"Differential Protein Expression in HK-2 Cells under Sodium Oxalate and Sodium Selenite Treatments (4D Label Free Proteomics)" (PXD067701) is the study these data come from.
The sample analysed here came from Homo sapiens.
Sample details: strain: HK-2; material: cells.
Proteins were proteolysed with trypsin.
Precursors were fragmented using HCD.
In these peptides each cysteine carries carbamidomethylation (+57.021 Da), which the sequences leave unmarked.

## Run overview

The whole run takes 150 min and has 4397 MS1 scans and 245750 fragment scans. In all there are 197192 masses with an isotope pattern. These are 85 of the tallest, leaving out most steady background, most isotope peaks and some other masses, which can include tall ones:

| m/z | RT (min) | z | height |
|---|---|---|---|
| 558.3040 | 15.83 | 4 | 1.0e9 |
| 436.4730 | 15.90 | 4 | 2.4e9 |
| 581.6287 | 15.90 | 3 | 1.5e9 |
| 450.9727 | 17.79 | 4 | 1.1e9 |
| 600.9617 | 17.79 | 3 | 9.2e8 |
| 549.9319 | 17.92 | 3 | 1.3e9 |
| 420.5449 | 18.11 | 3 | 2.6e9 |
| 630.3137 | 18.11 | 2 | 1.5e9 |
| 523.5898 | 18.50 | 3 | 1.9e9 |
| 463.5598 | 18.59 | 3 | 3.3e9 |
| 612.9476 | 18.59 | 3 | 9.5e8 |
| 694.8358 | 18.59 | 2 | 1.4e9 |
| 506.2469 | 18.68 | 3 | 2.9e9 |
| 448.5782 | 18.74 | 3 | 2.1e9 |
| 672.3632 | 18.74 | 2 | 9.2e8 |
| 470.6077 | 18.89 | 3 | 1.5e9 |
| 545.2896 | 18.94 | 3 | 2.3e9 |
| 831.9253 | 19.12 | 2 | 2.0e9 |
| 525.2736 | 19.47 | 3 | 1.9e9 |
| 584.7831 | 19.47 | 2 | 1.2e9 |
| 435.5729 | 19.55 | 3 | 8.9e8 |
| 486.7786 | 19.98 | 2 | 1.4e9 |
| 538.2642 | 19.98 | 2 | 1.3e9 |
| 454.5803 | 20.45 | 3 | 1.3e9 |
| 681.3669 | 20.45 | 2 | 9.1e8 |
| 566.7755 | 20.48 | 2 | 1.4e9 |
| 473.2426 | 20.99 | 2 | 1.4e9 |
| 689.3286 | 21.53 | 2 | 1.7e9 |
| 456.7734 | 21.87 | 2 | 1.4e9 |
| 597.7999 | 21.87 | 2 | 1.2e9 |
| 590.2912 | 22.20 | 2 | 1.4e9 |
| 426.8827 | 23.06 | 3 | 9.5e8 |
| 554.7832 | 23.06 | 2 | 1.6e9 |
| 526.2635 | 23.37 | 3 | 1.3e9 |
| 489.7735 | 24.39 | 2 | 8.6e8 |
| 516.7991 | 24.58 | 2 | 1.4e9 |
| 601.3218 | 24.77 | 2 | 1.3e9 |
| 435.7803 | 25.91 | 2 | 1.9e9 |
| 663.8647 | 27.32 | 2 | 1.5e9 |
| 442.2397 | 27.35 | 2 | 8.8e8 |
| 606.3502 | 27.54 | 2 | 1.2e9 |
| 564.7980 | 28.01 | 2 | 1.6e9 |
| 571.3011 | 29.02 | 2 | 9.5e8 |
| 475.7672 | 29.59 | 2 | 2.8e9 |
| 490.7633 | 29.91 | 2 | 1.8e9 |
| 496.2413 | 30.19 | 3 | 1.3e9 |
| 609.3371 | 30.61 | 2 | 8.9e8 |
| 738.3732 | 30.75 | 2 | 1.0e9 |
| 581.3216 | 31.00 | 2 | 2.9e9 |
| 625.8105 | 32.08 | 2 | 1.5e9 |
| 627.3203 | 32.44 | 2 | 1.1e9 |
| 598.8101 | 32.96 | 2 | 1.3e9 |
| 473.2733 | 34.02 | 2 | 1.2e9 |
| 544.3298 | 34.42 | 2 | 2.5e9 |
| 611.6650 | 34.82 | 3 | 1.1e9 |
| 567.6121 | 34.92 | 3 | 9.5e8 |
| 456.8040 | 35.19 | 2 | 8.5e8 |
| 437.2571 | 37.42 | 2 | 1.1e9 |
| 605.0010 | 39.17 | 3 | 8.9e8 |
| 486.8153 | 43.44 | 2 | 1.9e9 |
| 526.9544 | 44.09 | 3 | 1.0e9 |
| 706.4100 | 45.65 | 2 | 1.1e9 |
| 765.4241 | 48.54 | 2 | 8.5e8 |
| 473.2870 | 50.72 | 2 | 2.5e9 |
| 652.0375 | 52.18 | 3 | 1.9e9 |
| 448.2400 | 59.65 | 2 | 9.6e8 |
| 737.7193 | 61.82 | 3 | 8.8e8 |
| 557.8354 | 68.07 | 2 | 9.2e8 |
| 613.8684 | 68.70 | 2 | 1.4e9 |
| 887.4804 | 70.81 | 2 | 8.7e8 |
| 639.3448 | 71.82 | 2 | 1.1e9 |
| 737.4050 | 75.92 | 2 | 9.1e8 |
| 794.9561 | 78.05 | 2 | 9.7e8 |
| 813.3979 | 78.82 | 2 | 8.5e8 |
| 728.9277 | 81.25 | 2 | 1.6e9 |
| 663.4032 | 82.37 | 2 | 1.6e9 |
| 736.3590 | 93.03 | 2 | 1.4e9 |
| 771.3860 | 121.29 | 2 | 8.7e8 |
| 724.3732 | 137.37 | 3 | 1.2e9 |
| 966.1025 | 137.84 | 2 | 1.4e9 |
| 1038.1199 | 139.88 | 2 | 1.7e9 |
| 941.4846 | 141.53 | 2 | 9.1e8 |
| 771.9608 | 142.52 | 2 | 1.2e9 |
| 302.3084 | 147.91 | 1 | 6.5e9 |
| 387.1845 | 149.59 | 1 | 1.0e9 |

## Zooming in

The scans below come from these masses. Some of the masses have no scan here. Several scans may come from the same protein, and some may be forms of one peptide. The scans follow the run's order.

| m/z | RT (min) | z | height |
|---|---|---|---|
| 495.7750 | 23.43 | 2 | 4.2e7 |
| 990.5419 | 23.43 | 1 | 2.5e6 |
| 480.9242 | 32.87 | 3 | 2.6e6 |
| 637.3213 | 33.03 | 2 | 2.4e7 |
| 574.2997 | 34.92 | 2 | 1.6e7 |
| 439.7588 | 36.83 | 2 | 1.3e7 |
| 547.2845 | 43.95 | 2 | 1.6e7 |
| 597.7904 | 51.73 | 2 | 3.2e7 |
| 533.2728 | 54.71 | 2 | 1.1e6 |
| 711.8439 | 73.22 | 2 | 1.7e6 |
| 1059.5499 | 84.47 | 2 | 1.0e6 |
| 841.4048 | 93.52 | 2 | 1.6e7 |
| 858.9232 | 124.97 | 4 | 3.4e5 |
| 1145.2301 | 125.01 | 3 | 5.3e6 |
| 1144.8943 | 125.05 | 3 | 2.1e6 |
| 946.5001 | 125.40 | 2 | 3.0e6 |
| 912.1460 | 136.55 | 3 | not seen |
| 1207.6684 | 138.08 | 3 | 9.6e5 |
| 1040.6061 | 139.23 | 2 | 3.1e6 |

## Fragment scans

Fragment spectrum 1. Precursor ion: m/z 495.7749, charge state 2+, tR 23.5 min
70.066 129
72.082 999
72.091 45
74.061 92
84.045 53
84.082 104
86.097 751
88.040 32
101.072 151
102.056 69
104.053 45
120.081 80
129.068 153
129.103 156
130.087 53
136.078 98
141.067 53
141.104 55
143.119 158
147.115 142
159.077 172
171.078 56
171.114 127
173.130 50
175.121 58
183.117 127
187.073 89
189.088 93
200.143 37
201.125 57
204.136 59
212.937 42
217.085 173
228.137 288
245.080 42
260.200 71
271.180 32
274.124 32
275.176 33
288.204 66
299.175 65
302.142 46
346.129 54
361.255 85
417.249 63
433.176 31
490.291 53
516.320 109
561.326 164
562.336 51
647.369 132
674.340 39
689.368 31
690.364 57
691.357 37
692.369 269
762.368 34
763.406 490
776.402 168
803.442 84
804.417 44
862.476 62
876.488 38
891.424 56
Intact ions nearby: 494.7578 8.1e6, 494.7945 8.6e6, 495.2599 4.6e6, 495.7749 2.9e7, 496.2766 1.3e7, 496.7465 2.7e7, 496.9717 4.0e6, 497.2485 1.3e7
Assignments: 147.115 y(1) +K, 260.200 y(2) +L, 361.255 y(3) +T, 490.291 y(4) +E, 561.326 y(5) +A, 692.369 y(6) +M, 763.406 y(7) +A, 862.476 y(8) +V, 129.068 b(2) +GA, 228.137 b(3) +V, 299.175 b(4) +A, 129.103 y(1)-H2O, 130.087 y(1)-NH3, 101.072 a(2), 200.143 a(3), 271.180 a(4), 143.119 AV-CO internal, 171.114 AV internal, 274.124 AMA internal, 433.176 MAET internal, 72.082 Imm-V, 74.061 Imm-T, 84.045 Imm-E-H2O, 84.082 Imm-K-NH3, 86.097 Imm-L/I, 102.056 Imm-E, 104.053 Imm-M
Candidates: {"GAVAMAETLK": 0.99}

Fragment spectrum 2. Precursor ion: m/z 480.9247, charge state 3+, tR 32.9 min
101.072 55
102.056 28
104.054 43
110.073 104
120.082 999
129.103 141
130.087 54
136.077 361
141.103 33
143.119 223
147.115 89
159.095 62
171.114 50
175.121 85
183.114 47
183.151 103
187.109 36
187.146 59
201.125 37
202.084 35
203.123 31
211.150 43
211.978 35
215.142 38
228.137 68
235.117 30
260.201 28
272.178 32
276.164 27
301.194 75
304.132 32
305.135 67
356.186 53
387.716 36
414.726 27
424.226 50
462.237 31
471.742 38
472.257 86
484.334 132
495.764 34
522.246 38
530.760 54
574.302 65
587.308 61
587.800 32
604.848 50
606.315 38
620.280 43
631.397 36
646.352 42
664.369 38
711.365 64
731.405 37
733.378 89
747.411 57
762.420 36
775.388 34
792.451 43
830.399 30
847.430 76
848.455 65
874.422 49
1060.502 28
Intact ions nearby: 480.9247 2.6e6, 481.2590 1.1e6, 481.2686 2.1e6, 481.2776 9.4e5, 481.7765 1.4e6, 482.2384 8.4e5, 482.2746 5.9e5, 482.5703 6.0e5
Assignments: 175.121 y(1) +R, 272.178 y(2) +P, 574.302 y(5) +SQS, 711.365 y(6) +H, 356.186 y(6)^2, 874.422 y(7) +Y, 1060.502 y(8) +W, 530.760 y(8)^2, 587.308 y(9)^2 +L, 171.114 b(2) +GI, 522.246 y(8)-NH3^2, 143.119 a(2), 101.072 Imm-Q, 110.073 Imm-H, 136.077 Imm-Y, 159.095 Imm-W
Candidates: {"GIPLWYHSQSPR": 0.90}

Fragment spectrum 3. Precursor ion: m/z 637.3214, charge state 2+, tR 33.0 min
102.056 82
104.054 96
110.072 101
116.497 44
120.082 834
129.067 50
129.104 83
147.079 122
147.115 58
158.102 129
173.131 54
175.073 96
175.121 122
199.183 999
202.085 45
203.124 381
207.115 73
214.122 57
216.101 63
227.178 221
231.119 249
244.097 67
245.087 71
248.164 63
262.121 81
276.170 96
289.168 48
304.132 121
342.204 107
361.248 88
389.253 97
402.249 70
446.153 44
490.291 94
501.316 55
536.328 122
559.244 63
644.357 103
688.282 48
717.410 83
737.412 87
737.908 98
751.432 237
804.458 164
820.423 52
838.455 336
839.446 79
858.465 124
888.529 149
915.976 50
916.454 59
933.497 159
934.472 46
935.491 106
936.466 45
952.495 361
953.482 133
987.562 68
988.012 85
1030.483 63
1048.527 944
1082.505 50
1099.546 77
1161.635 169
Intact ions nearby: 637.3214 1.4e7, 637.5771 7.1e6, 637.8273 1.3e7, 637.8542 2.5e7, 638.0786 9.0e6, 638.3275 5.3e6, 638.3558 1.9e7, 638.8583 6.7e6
Assignments: 175.121 y(1) +R, 276.170 y(2) +T, 389.253 y(3) +L, 536.328 y(4) +F, 751.432 y(6) +NT, 838.455 y(7) +S, 952.495 y(8) +N, 1099.546 y(9) +F, 175.073 b(2) +SS, 820.423 y(7)-H2O, 934.472 y(8)-H2O, 304.132 b(3)-H2O, 1082.505 b(10)-NH3, 147.079 a(2), 120.082 Imm-F
Candidates: {"SSFNSNTFLTR": 0.99}

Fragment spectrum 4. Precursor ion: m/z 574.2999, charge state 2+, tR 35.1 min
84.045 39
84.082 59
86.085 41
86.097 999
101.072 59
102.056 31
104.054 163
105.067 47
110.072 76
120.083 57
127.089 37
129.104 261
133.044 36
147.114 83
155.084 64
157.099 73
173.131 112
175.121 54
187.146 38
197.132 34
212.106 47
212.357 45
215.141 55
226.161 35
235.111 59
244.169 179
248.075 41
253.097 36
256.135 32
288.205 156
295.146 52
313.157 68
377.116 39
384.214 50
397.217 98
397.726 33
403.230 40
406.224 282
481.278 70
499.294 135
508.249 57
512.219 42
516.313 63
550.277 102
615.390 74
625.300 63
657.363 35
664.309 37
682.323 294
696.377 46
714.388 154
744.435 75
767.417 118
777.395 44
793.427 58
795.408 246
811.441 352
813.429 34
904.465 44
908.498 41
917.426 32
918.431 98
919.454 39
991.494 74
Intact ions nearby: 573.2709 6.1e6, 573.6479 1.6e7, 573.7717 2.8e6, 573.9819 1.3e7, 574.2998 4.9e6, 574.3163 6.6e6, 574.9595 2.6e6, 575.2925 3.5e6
Assignments: 175.121 y(1) +R, 288.205 y(2) +L, 403.230 y(3) +D, 516.313 y(4) +I, 615.390 y(5) +V, 744.435 y(6) +E, 904.465 y(7) +C, 991.494 y(8) +S, 157.099 b(2) +GV, 499.294 y(4)-NH3, 129.104 a(2), 377.116 SCE internal, 84.045 Imm-E-H2O, 86.097 Imm-L/I, 102.056 Imm-E, 133.044 Imm-C(cam)
Candidates: {"GVSCEVIDLR": 0.99}

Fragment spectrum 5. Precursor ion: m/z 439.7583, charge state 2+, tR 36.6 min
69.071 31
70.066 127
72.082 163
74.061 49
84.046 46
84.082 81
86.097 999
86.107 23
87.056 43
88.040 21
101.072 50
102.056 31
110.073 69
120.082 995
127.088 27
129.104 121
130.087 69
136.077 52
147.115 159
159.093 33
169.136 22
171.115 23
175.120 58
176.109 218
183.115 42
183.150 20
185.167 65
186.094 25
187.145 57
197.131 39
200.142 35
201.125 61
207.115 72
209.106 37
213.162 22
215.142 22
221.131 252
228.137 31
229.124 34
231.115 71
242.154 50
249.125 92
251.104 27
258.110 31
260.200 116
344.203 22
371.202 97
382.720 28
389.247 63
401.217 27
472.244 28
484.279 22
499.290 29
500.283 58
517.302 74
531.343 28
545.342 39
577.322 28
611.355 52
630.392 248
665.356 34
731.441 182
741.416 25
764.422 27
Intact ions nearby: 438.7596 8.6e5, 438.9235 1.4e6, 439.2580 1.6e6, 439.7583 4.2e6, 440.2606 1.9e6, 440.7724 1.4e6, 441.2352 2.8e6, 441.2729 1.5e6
Assignments: 147.115 y(1) +K, 260.200 y(2) +L, 389.247 y(3) +E, 517.302 y(4) +Q, 630.392 y(5) +L, 731.441 y(6) +T, 249.125 b(2) +FT, 129.104 y(1)-H2O, 130.087 y(1)-NH3, 499.290 y(4)-H2O, 500.283 y(4)-NH3, 231.115 b(2)-H2O, 344.203 b(3)-H2O, 221.131 a(2), 187.145 TL-CO internal, 197.131 TL-H2O internal, 215.142 TL internal, 242.154 LQ internal, 258.110 QE internal, 472.244 TLQE internal, 74.061 Imm-T, 84.046 Imm-E-H2O, 84.082 Imm-K-NH3, 86.097 Imm-L/I, 101.072 Imm-Q, 102.056 Imm-E, 120.082 Imm-F
Candidates: {"FTLQELK": 0.99}

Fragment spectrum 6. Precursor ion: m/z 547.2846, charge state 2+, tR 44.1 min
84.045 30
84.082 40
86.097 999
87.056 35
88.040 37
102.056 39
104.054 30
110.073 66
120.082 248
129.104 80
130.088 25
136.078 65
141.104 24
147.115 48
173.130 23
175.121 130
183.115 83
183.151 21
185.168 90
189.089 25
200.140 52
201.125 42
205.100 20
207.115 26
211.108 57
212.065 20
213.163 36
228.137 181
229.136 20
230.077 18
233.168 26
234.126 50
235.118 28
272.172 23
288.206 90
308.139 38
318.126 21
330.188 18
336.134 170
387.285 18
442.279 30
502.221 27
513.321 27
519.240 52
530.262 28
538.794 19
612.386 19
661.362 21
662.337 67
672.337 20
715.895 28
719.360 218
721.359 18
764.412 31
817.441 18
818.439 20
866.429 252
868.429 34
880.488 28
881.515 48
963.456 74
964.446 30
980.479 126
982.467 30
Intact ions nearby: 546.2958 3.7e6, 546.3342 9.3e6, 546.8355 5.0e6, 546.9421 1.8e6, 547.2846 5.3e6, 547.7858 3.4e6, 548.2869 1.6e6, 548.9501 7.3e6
Assignments: 175.121 y(1) +R, 662.337 y(5), 719.360 y(6) +G, 866.429 y(7) +F, 980.479 y(8) +N, 228.137 b(2) +IN, 963.456 y(8)-NH3, 211.108 b(2)-NH3, 200.140 a(2), 185.168 LV-CO internal, 205.100 FG internal, 213.163 LV internal, 86.097 Imm-L/I, 87.056 Imm-N, 88.040 Imm-D, 120.082 Imm-F
Candidates: {"INFGDCLVR": 0.99}

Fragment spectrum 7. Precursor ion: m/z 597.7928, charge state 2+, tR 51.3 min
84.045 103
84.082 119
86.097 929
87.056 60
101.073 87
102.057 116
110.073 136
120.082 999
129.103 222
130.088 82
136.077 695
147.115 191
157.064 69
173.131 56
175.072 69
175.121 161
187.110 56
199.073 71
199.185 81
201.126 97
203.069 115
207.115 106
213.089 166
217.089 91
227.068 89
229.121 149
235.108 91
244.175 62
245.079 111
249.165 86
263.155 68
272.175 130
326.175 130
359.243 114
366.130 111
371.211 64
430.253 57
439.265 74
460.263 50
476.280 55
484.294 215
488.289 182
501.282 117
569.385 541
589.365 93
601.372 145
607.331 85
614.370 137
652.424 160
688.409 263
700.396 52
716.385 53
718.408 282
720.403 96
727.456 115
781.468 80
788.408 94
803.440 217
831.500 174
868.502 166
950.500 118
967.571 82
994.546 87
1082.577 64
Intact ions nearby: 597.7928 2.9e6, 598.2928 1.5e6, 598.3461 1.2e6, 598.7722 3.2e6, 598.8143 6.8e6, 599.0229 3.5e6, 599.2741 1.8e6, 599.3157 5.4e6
Assignments: 175.121 y(1) +R, 359.243 y(3) +AL, 488.289 y(4) +E, 601.372 y(5) +L, 688.409 y(6) +S, 803.440 y(7) +D, 950.500 y(8) +F, 245.079 b(2) +ED, 227.068 b(2)-H2O, 102.057 a(1), 84.045 Imm-E-H2O, 86.097 Imm-L/I, 120.082 Imm-F
Candidates: {"EDFDSLEALR": 0.99}

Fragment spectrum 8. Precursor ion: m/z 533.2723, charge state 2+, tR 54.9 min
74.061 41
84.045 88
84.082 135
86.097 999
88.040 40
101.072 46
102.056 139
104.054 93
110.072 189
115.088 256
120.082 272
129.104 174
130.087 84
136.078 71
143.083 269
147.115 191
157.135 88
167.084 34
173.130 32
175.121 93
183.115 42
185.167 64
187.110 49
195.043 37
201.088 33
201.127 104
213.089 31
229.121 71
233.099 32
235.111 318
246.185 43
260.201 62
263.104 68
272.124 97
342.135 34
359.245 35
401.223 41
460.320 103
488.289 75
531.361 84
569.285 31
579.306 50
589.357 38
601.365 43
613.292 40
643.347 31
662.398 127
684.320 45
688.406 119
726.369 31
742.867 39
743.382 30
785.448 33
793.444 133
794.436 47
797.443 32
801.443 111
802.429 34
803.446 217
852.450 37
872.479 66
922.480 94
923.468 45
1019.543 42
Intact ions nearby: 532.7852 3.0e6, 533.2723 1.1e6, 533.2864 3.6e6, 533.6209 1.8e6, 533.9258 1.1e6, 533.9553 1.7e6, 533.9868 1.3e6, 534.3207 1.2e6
Against scan 7, the neutral mass is about 129.04 Da lighter. Recurring here: that scan's y(1), y(3), y(4) and y(6).
Assignments: 175.121 y(1) +R, 359.245 y(3) +AL, 488.289 y(4) +E, 688.406 y(6) +SL, 263.104 b(2) +DF, 88.040 a(1), 235.111 a(2), 84.045 Imm-E-H2O, 86.097 Imm-L/I, 102.056 Imm-E, 120.082 Imm-F
Candidates: {"DFDSLEALR": 0.90}

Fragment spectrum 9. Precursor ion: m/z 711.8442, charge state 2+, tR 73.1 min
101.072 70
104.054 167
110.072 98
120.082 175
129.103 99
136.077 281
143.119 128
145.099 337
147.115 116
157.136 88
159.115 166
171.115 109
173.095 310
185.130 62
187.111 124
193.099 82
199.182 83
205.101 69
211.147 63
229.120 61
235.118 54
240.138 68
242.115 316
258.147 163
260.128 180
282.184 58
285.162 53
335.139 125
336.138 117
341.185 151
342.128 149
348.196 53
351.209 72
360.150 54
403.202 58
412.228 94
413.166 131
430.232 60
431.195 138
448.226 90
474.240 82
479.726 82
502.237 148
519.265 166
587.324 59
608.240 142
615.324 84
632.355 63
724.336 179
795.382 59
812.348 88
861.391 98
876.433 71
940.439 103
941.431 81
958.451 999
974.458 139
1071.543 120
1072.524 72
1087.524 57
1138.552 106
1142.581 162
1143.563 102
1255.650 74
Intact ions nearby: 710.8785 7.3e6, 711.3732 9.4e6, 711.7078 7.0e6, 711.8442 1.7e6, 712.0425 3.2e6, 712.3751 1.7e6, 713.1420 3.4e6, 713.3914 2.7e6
Assignments: 147.115 y(1) +K, 974.458 y(8), 1087.524 y(9) +I, 205.101 b(2) +FG, 336.138 b(3) +M, 129.103 y(1)-H2O, 104.054 Imm-M, 120.082 Imm-F, 136.077 Imm-Y
Candidates: {"FGMIYDSLDYAK": 0.55, "something unlisted": 0.45}

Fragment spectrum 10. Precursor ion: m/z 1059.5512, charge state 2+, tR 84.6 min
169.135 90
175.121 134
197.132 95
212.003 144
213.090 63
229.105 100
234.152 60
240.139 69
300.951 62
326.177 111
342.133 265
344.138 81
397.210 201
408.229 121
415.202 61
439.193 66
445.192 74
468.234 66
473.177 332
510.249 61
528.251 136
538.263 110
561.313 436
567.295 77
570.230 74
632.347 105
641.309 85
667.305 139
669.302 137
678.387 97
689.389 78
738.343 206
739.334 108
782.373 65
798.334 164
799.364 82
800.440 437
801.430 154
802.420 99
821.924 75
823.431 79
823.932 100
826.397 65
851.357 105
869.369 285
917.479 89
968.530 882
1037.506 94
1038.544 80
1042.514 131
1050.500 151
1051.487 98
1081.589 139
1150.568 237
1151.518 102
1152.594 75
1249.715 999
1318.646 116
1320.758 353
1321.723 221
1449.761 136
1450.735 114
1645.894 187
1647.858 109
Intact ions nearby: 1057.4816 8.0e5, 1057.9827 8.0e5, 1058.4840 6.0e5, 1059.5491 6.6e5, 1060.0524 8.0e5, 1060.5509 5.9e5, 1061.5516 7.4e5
Assignments: 561.313 y(5), 632.347 y(6) +A, 800.440 y(8) +PA, 968.530 y(10) +PA, 1081.589 y(11) +L, 1249.715 y(13) +PA, 1320.758 y(14) +A, 1449.761 y(15) +E, 1645.894 y(17) +PV, 229.105 b(2) +MP, 473.177 b(4) +DE, 570.230 b(5) +P, 669.302 b(6) +V, 798.334 b(7) +E, 869.369 b(8) +A, 1150.568 b(11) +PAL, 1318.646 b(13) +PA, 851.357 b(8)-H2O, 169.135 PV-CO internal, 197.132 PV internal, 213.090 PD internal, 240.139 APA internal, 342.133 PDE internal, 397.210 PVEA internal, 408.229 PAPAA internal, 415.202 PMVS internal, 468.234 PAAPM internal
Candidates: {"MPDEPVEAPALPAPAAPMVSK": 0.99}

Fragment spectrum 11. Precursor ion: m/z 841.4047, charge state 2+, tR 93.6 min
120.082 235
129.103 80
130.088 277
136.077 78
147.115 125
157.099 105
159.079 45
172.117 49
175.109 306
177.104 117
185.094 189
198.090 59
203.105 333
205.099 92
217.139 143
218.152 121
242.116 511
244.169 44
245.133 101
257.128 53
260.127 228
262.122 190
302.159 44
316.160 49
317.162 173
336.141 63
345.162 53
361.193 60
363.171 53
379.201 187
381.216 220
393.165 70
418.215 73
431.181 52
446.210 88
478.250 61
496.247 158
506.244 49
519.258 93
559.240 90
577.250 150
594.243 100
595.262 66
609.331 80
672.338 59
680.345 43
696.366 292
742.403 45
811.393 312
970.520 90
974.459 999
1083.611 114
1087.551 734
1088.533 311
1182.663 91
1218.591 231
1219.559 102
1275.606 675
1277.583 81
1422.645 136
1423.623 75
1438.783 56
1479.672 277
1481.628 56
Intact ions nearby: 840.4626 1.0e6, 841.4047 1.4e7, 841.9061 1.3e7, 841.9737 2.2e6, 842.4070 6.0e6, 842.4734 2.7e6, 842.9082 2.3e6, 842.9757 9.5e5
Assignments: 147.115 y(1) +K, 218.152 y(2) +A, 381.216 y(3) +Y, 496.247 y(4) +D, 609.331 y(5) +L, 696.366 y(6) +S, 811.393 y(7) +D, 974.459 y(8) +Y, 1087.551 y(9) +I, 1218.591 y(10) +M, 1275.606 y(11) +G, 203.105 b(2) +TT, 260.127 b(3) +G, 595.262 b(6) +FGM, 129.103 y(1)-H2O, 130.088 y(1)-NH3, 185.094 b(2)-H2O, 242.116 b(3)-H2O, 446.210 b(5)-H2O, 577.250 b(6)-H2O, 175.109 a(2), 159.079 TG internal, 177.104 GF-CO internal, 205.099 GF internal, 217.139 MI-CO internal, 245.133 MI internal, 262.122 GFG internal, 302.159 GMI internal, 336.141 FGM internal, 363.171 TGFG internal, 393.165 GFGM internal, 431.181 DSLD internal, 120.082 Imm-F, 136.077 Imm-Y
Candidates: {"TTGFGMIYDSLDYAK": 0.99}

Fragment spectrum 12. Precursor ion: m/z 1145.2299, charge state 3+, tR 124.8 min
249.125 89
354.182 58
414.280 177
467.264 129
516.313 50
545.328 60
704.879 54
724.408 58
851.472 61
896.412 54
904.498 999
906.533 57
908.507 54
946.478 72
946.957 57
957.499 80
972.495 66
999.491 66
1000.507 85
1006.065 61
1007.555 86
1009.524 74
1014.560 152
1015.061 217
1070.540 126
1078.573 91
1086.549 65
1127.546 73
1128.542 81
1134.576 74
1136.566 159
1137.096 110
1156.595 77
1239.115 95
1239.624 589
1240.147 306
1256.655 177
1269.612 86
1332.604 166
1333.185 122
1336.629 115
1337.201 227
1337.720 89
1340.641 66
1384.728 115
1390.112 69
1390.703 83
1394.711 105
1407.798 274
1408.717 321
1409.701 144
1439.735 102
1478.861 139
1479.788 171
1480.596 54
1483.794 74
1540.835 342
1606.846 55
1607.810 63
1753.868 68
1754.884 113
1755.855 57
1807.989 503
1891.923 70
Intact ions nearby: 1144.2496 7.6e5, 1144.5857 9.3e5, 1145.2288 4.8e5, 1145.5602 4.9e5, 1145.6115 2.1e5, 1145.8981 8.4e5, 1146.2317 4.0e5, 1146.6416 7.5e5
Assignments: 516.313 y(4), 1408.717 y(12), 1607.810 y(14) +QA, 1754.884 y(15) +F, 1891.923 y(16) +H, 946.478 y(16)^2, 1070.540 y(18)^2 +TF, 1134.576 y(19)^2 +Q, 1239.624 y(21)^2 +PI, 249.125 b(2) +FT, 1390.703 y(12)-H2O
Candidates: {"FTYDQDGEPIQTFHFQAPTMATYQ(deam)VVELR": 0.20, "FTYDQDGEPIQTFHFQ(deam)APTMATYQVVELR": 0.05, "something unlisted": 0.75}
The fragments leave the site open.

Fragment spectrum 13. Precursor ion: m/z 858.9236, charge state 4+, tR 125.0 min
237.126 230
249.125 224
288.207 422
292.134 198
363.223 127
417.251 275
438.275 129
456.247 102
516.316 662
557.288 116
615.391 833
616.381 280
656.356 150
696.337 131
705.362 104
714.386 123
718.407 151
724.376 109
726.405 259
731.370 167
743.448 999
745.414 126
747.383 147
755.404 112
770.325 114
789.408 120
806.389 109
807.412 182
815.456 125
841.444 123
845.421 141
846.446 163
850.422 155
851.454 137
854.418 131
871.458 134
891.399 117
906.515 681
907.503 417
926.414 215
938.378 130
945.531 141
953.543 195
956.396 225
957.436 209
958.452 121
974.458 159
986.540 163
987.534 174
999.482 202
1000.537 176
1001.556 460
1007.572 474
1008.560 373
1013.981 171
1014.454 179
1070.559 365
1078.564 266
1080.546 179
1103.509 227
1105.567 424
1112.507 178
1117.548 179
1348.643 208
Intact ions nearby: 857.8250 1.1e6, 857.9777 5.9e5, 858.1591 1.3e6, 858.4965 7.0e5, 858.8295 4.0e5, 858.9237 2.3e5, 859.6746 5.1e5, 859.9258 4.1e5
Assignments: 288.207 y(2) +LR, 417.251 y(3) +E, 516.316 y(4) +V, 615.391 y(5) +V, 743.448 y(6) +Q, 906.515 y(7) +Y, 1007.572 y(8) +T, 249.125 b(2) +FT, 1112.507 b(19)^2, 363.223 y(6)-H2O^2, 731.370 y(13)-NH3^2, 938.378 b(8)-H2O, 1103.509 b(19)-H2O^2, 854.418 prec-H2O^4, 456.247 QVVE internal
Candidates: {"FTYDQDGEPIQTFHFQAPTMATYQVVELR": 0.90}

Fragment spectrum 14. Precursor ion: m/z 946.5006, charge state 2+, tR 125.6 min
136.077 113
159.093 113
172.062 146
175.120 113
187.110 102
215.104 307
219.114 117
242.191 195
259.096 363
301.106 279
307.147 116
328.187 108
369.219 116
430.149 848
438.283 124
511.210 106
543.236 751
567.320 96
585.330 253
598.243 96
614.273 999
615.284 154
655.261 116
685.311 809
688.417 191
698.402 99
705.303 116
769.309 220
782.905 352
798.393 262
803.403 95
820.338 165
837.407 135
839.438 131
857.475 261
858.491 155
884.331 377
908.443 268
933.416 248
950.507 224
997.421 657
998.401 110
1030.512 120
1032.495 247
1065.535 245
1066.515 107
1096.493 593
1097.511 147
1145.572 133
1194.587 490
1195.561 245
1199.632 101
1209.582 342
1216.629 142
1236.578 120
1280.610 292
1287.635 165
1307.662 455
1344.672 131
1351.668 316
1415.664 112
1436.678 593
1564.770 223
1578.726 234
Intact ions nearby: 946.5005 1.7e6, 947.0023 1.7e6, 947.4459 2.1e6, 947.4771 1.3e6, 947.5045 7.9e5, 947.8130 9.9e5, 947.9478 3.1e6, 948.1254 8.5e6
Relative to scan 7, the neutral mass is about 697.42 Da heavier. The peaks in common include that scan's y(1), y(6) and y(8).
Assignments: 175.120 y(1) +R, 688.417 y(6), 950.507 y(8) +FD, 1065.535 y(9) +D, 1194.587 y(10) +E, 1307.662 y(11) +I, 1436.678 y(12) +E, 1564.770 y(13) +K, 782.905 y(13)^2, 839.438 y(14)^2 +I, 215.104 b(2) +DV, 328.187 b(3) +I, 585.330 b(5) +KE, 698.402 b(6) +I, 438.283 b(4)-H2O, 567.320 b(5)-H2O, 187.110 a(2)
Candidates: {"DVIKEIEDFDSLEALR": 0.99}

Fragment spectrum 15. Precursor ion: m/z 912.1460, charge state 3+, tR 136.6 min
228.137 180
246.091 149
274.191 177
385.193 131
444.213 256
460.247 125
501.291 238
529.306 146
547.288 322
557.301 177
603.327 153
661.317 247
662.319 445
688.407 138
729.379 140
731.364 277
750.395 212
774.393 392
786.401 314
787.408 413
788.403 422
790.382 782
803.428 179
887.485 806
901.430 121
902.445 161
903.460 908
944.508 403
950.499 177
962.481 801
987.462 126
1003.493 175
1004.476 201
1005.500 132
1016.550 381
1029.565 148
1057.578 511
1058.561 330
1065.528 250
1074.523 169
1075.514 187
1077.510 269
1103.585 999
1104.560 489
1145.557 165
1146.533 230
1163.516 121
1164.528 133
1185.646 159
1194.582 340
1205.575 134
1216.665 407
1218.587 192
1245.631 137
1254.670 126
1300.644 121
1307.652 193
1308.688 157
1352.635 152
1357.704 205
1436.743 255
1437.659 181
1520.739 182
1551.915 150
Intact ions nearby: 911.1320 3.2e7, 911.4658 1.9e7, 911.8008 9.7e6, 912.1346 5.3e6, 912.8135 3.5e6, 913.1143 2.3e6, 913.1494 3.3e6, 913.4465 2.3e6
Against scan 14, the neutral mass is about 842.43 Da heavier. The peaks in common include scan 14's y(6), y(8), y(9), y(10) and y(11).
Assignments: 688.407 y(6), 803.428 y(7) +D, 950.499 y(8) +F, 1065.528 y(9) +D, 1194.582 y(10) +E, 1307.652 y(11) +I, 1103.585 y(19)^2, 228.137 b(2) +LN, 786.401 y(7)-NH3, 774.393 y(13)-NH3^2, 1245.631 y(22)-NH3^2
Candidates: {"LNTAEDAKDVIKEIEDFDSLEALR": 0.90}

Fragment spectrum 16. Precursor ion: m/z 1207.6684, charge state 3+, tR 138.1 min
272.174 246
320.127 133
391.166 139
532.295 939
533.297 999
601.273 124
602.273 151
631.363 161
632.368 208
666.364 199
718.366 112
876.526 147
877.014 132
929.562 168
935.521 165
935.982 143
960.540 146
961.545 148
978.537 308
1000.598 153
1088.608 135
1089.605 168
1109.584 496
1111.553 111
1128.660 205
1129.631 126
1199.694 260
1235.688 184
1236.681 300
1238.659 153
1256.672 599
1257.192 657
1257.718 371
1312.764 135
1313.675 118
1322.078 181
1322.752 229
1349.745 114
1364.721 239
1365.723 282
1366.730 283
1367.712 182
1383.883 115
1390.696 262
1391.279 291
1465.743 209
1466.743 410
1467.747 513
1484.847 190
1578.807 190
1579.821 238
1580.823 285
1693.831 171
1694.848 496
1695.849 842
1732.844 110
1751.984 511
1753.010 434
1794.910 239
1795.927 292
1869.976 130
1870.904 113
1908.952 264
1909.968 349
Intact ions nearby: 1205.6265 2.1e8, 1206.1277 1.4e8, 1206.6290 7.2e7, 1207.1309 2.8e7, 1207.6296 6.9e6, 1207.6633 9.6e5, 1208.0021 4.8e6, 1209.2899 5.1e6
Assignments: 929.562 y(8), 1000.598 y(9) +A, 1128.660 y(10) +Q, 1199.694 y(11) +A, 1312.764 y(12) +L, 1484.847 y(14) +TA, 1751.984 y(17) +PGI, 876.526 y(17)^2, 1256.672 y(24)^2, 978.537 b(9), 1109.584 b(10) +M, 1732.844 b(16), 1313.675 y(25)-NH3^2, 1238.659 b(24)-NH3^2
Candidates: {"VIGTLEEVHMPQNGINHPGITALAQAFAVNPLLR": 0.90}

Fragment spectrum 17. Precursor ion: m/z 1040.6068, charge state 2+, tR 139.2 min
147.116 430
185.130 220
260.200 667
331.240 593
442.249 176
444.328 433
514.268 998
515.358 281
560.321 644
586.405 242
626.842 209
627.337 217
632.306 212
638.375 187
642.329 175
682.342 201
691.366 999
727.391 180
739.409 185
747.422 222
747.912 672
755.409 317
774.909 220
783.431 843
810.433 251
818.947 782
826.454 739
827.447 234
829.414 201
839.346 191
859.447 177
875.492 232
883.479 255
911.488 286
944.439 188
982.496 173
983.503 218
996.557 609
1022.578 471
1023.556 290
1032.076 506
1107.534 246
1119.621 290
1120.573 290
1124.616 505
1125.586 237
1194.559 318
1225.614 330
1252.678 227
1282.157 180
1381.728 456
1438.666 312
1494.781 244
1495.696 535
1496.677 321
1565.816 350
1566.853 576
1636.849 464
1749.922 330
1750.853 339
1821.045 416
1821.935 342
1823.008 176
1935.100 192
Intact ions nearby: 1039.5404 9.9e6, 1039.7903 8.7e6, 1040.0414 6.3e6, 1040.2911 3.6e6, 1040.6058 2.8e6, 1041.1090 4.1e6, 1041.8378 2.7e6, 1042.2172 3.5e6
Assignments: 147.116 y(1) +K, 260.200 y(2) +L, 331.240 y(3) +A, 444.328 y(4) +L, 515.358 y(5) +A, 586.405 y(6) +A, 514.268 b(4), 642.329 b(5) +Q, 755.409 b(6) +L, 826.454 b(7) +A, 883.479 b(8) +G, 996.557 b(9) +L, 1124.616 b(10) +Q, 1252.678 b(11) +Q, 626.842 b(11)^2, 1381.728 b(12) +E, 691.366 b(12)^2, 1494.781 b(13) +L, 747.912 b(13)^2, 1565.816 b(14) +A, 783.431 b(14)^2, 818.947 b(15)^2 +A, 875.492 b(16)^2 +L, 1821.045 b(17) +A, 739.409 b(13)-NH3^2, 774.909 b(14)-NH3^2, 810.433 b(15)-NH3^2, 1032.076 prec-NH3^2, 185.130 LA internal
Candidates: {"RLEDQLAGLQQELAALALK": 0.99}
Apparently also in the isolation window: MTKPPVQEMVDELQGPFSYDFSYWAR, charge 3, m/z 1041.17; its peaks: 682.342 y(5), 829.414 y(6), 944.439 y(7), 1438.666 y(11)

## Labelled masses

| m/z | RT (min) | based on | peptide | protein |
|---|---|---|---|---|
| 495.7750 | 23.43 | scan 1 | GAVAMAETLK | RANGAP1 |
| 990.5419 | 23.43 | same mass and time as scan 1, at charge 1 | GAVAMAETLK | RANGAP1 |
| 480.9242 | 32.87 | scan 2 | GIPLWYHSQSPR | SUN2 |
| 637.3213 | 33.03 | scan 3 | SSFNSNTFLTR | RANGAP1 |
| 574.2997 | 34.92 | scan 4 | GVSCEVIDLR | BCKDHB |
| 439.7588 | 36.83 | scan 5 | FTLQELK | RANGAP1 |
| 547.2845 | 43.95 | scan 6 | INFGDCLVR | RANGAP1 |
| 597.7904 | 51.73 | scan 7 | EDFDSLEALR | RANGAP1 |
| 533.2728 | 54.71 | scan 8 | DFDSLEALR | RANGAP1 |
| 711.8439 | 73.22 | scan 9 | FGMIYDSLDYAK (uncertain) | RPS24, if the peptide is right |
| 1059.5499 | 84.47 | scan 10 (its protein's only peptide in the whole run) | MPDEPVEAPALPAPAAPMVSK | BRD3 (rests on one peptide) |
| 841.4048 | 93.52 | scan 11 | TTGFGMIYDSLDYAK | RPS24 |
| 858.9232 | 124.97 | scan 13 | FTYDQDGEPIQTFHFQAPTMATYQVVELR | SUN2 |
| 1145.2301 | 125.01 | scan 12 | FTYDQDGEPIQTFHFQAPTMATYQ(deam)VVELR (only a guess) | SUN2, if the peptide is right |
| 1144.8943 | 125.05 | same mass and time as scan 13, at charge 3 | FTYDQDGEPIQTFHFQAPTMATYQVVELR | SUN2 |
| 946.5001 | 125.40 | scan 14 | DVIKEIEDFDSLEALR | RANGAP1 |
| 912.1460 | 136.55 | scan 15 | LNTAEDAKDVIKEIEDFDSLEALR | RANGAP1 |
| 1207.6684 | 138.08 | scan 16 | VIGTLEEVHMPQNGINHPGITALAQAFAVNPLLR | RANGAP1 |
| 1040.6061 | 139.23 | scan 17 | RLEDQLAGLQQELAALALK | SUN2 |

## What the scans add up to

- Scans 1, 3, 5, 6, 7, 8, 14, 15 and 16: 9 peptides of Ran GTPase-activating protein 1 (RANGAP1, P46060). These scans cover residues 32-55, 142-148, 206-239, 252-261, 269-277 and 505-515 of its 587 residues.
- Scans 2, 13 and 17: 3 peptides of SUN domain-containing protein 2 (SUN2, Q9UH99). These scans cover residues 413-431, 578-589 and 665-693 of its 717 residues. Scan 12 may belong here too.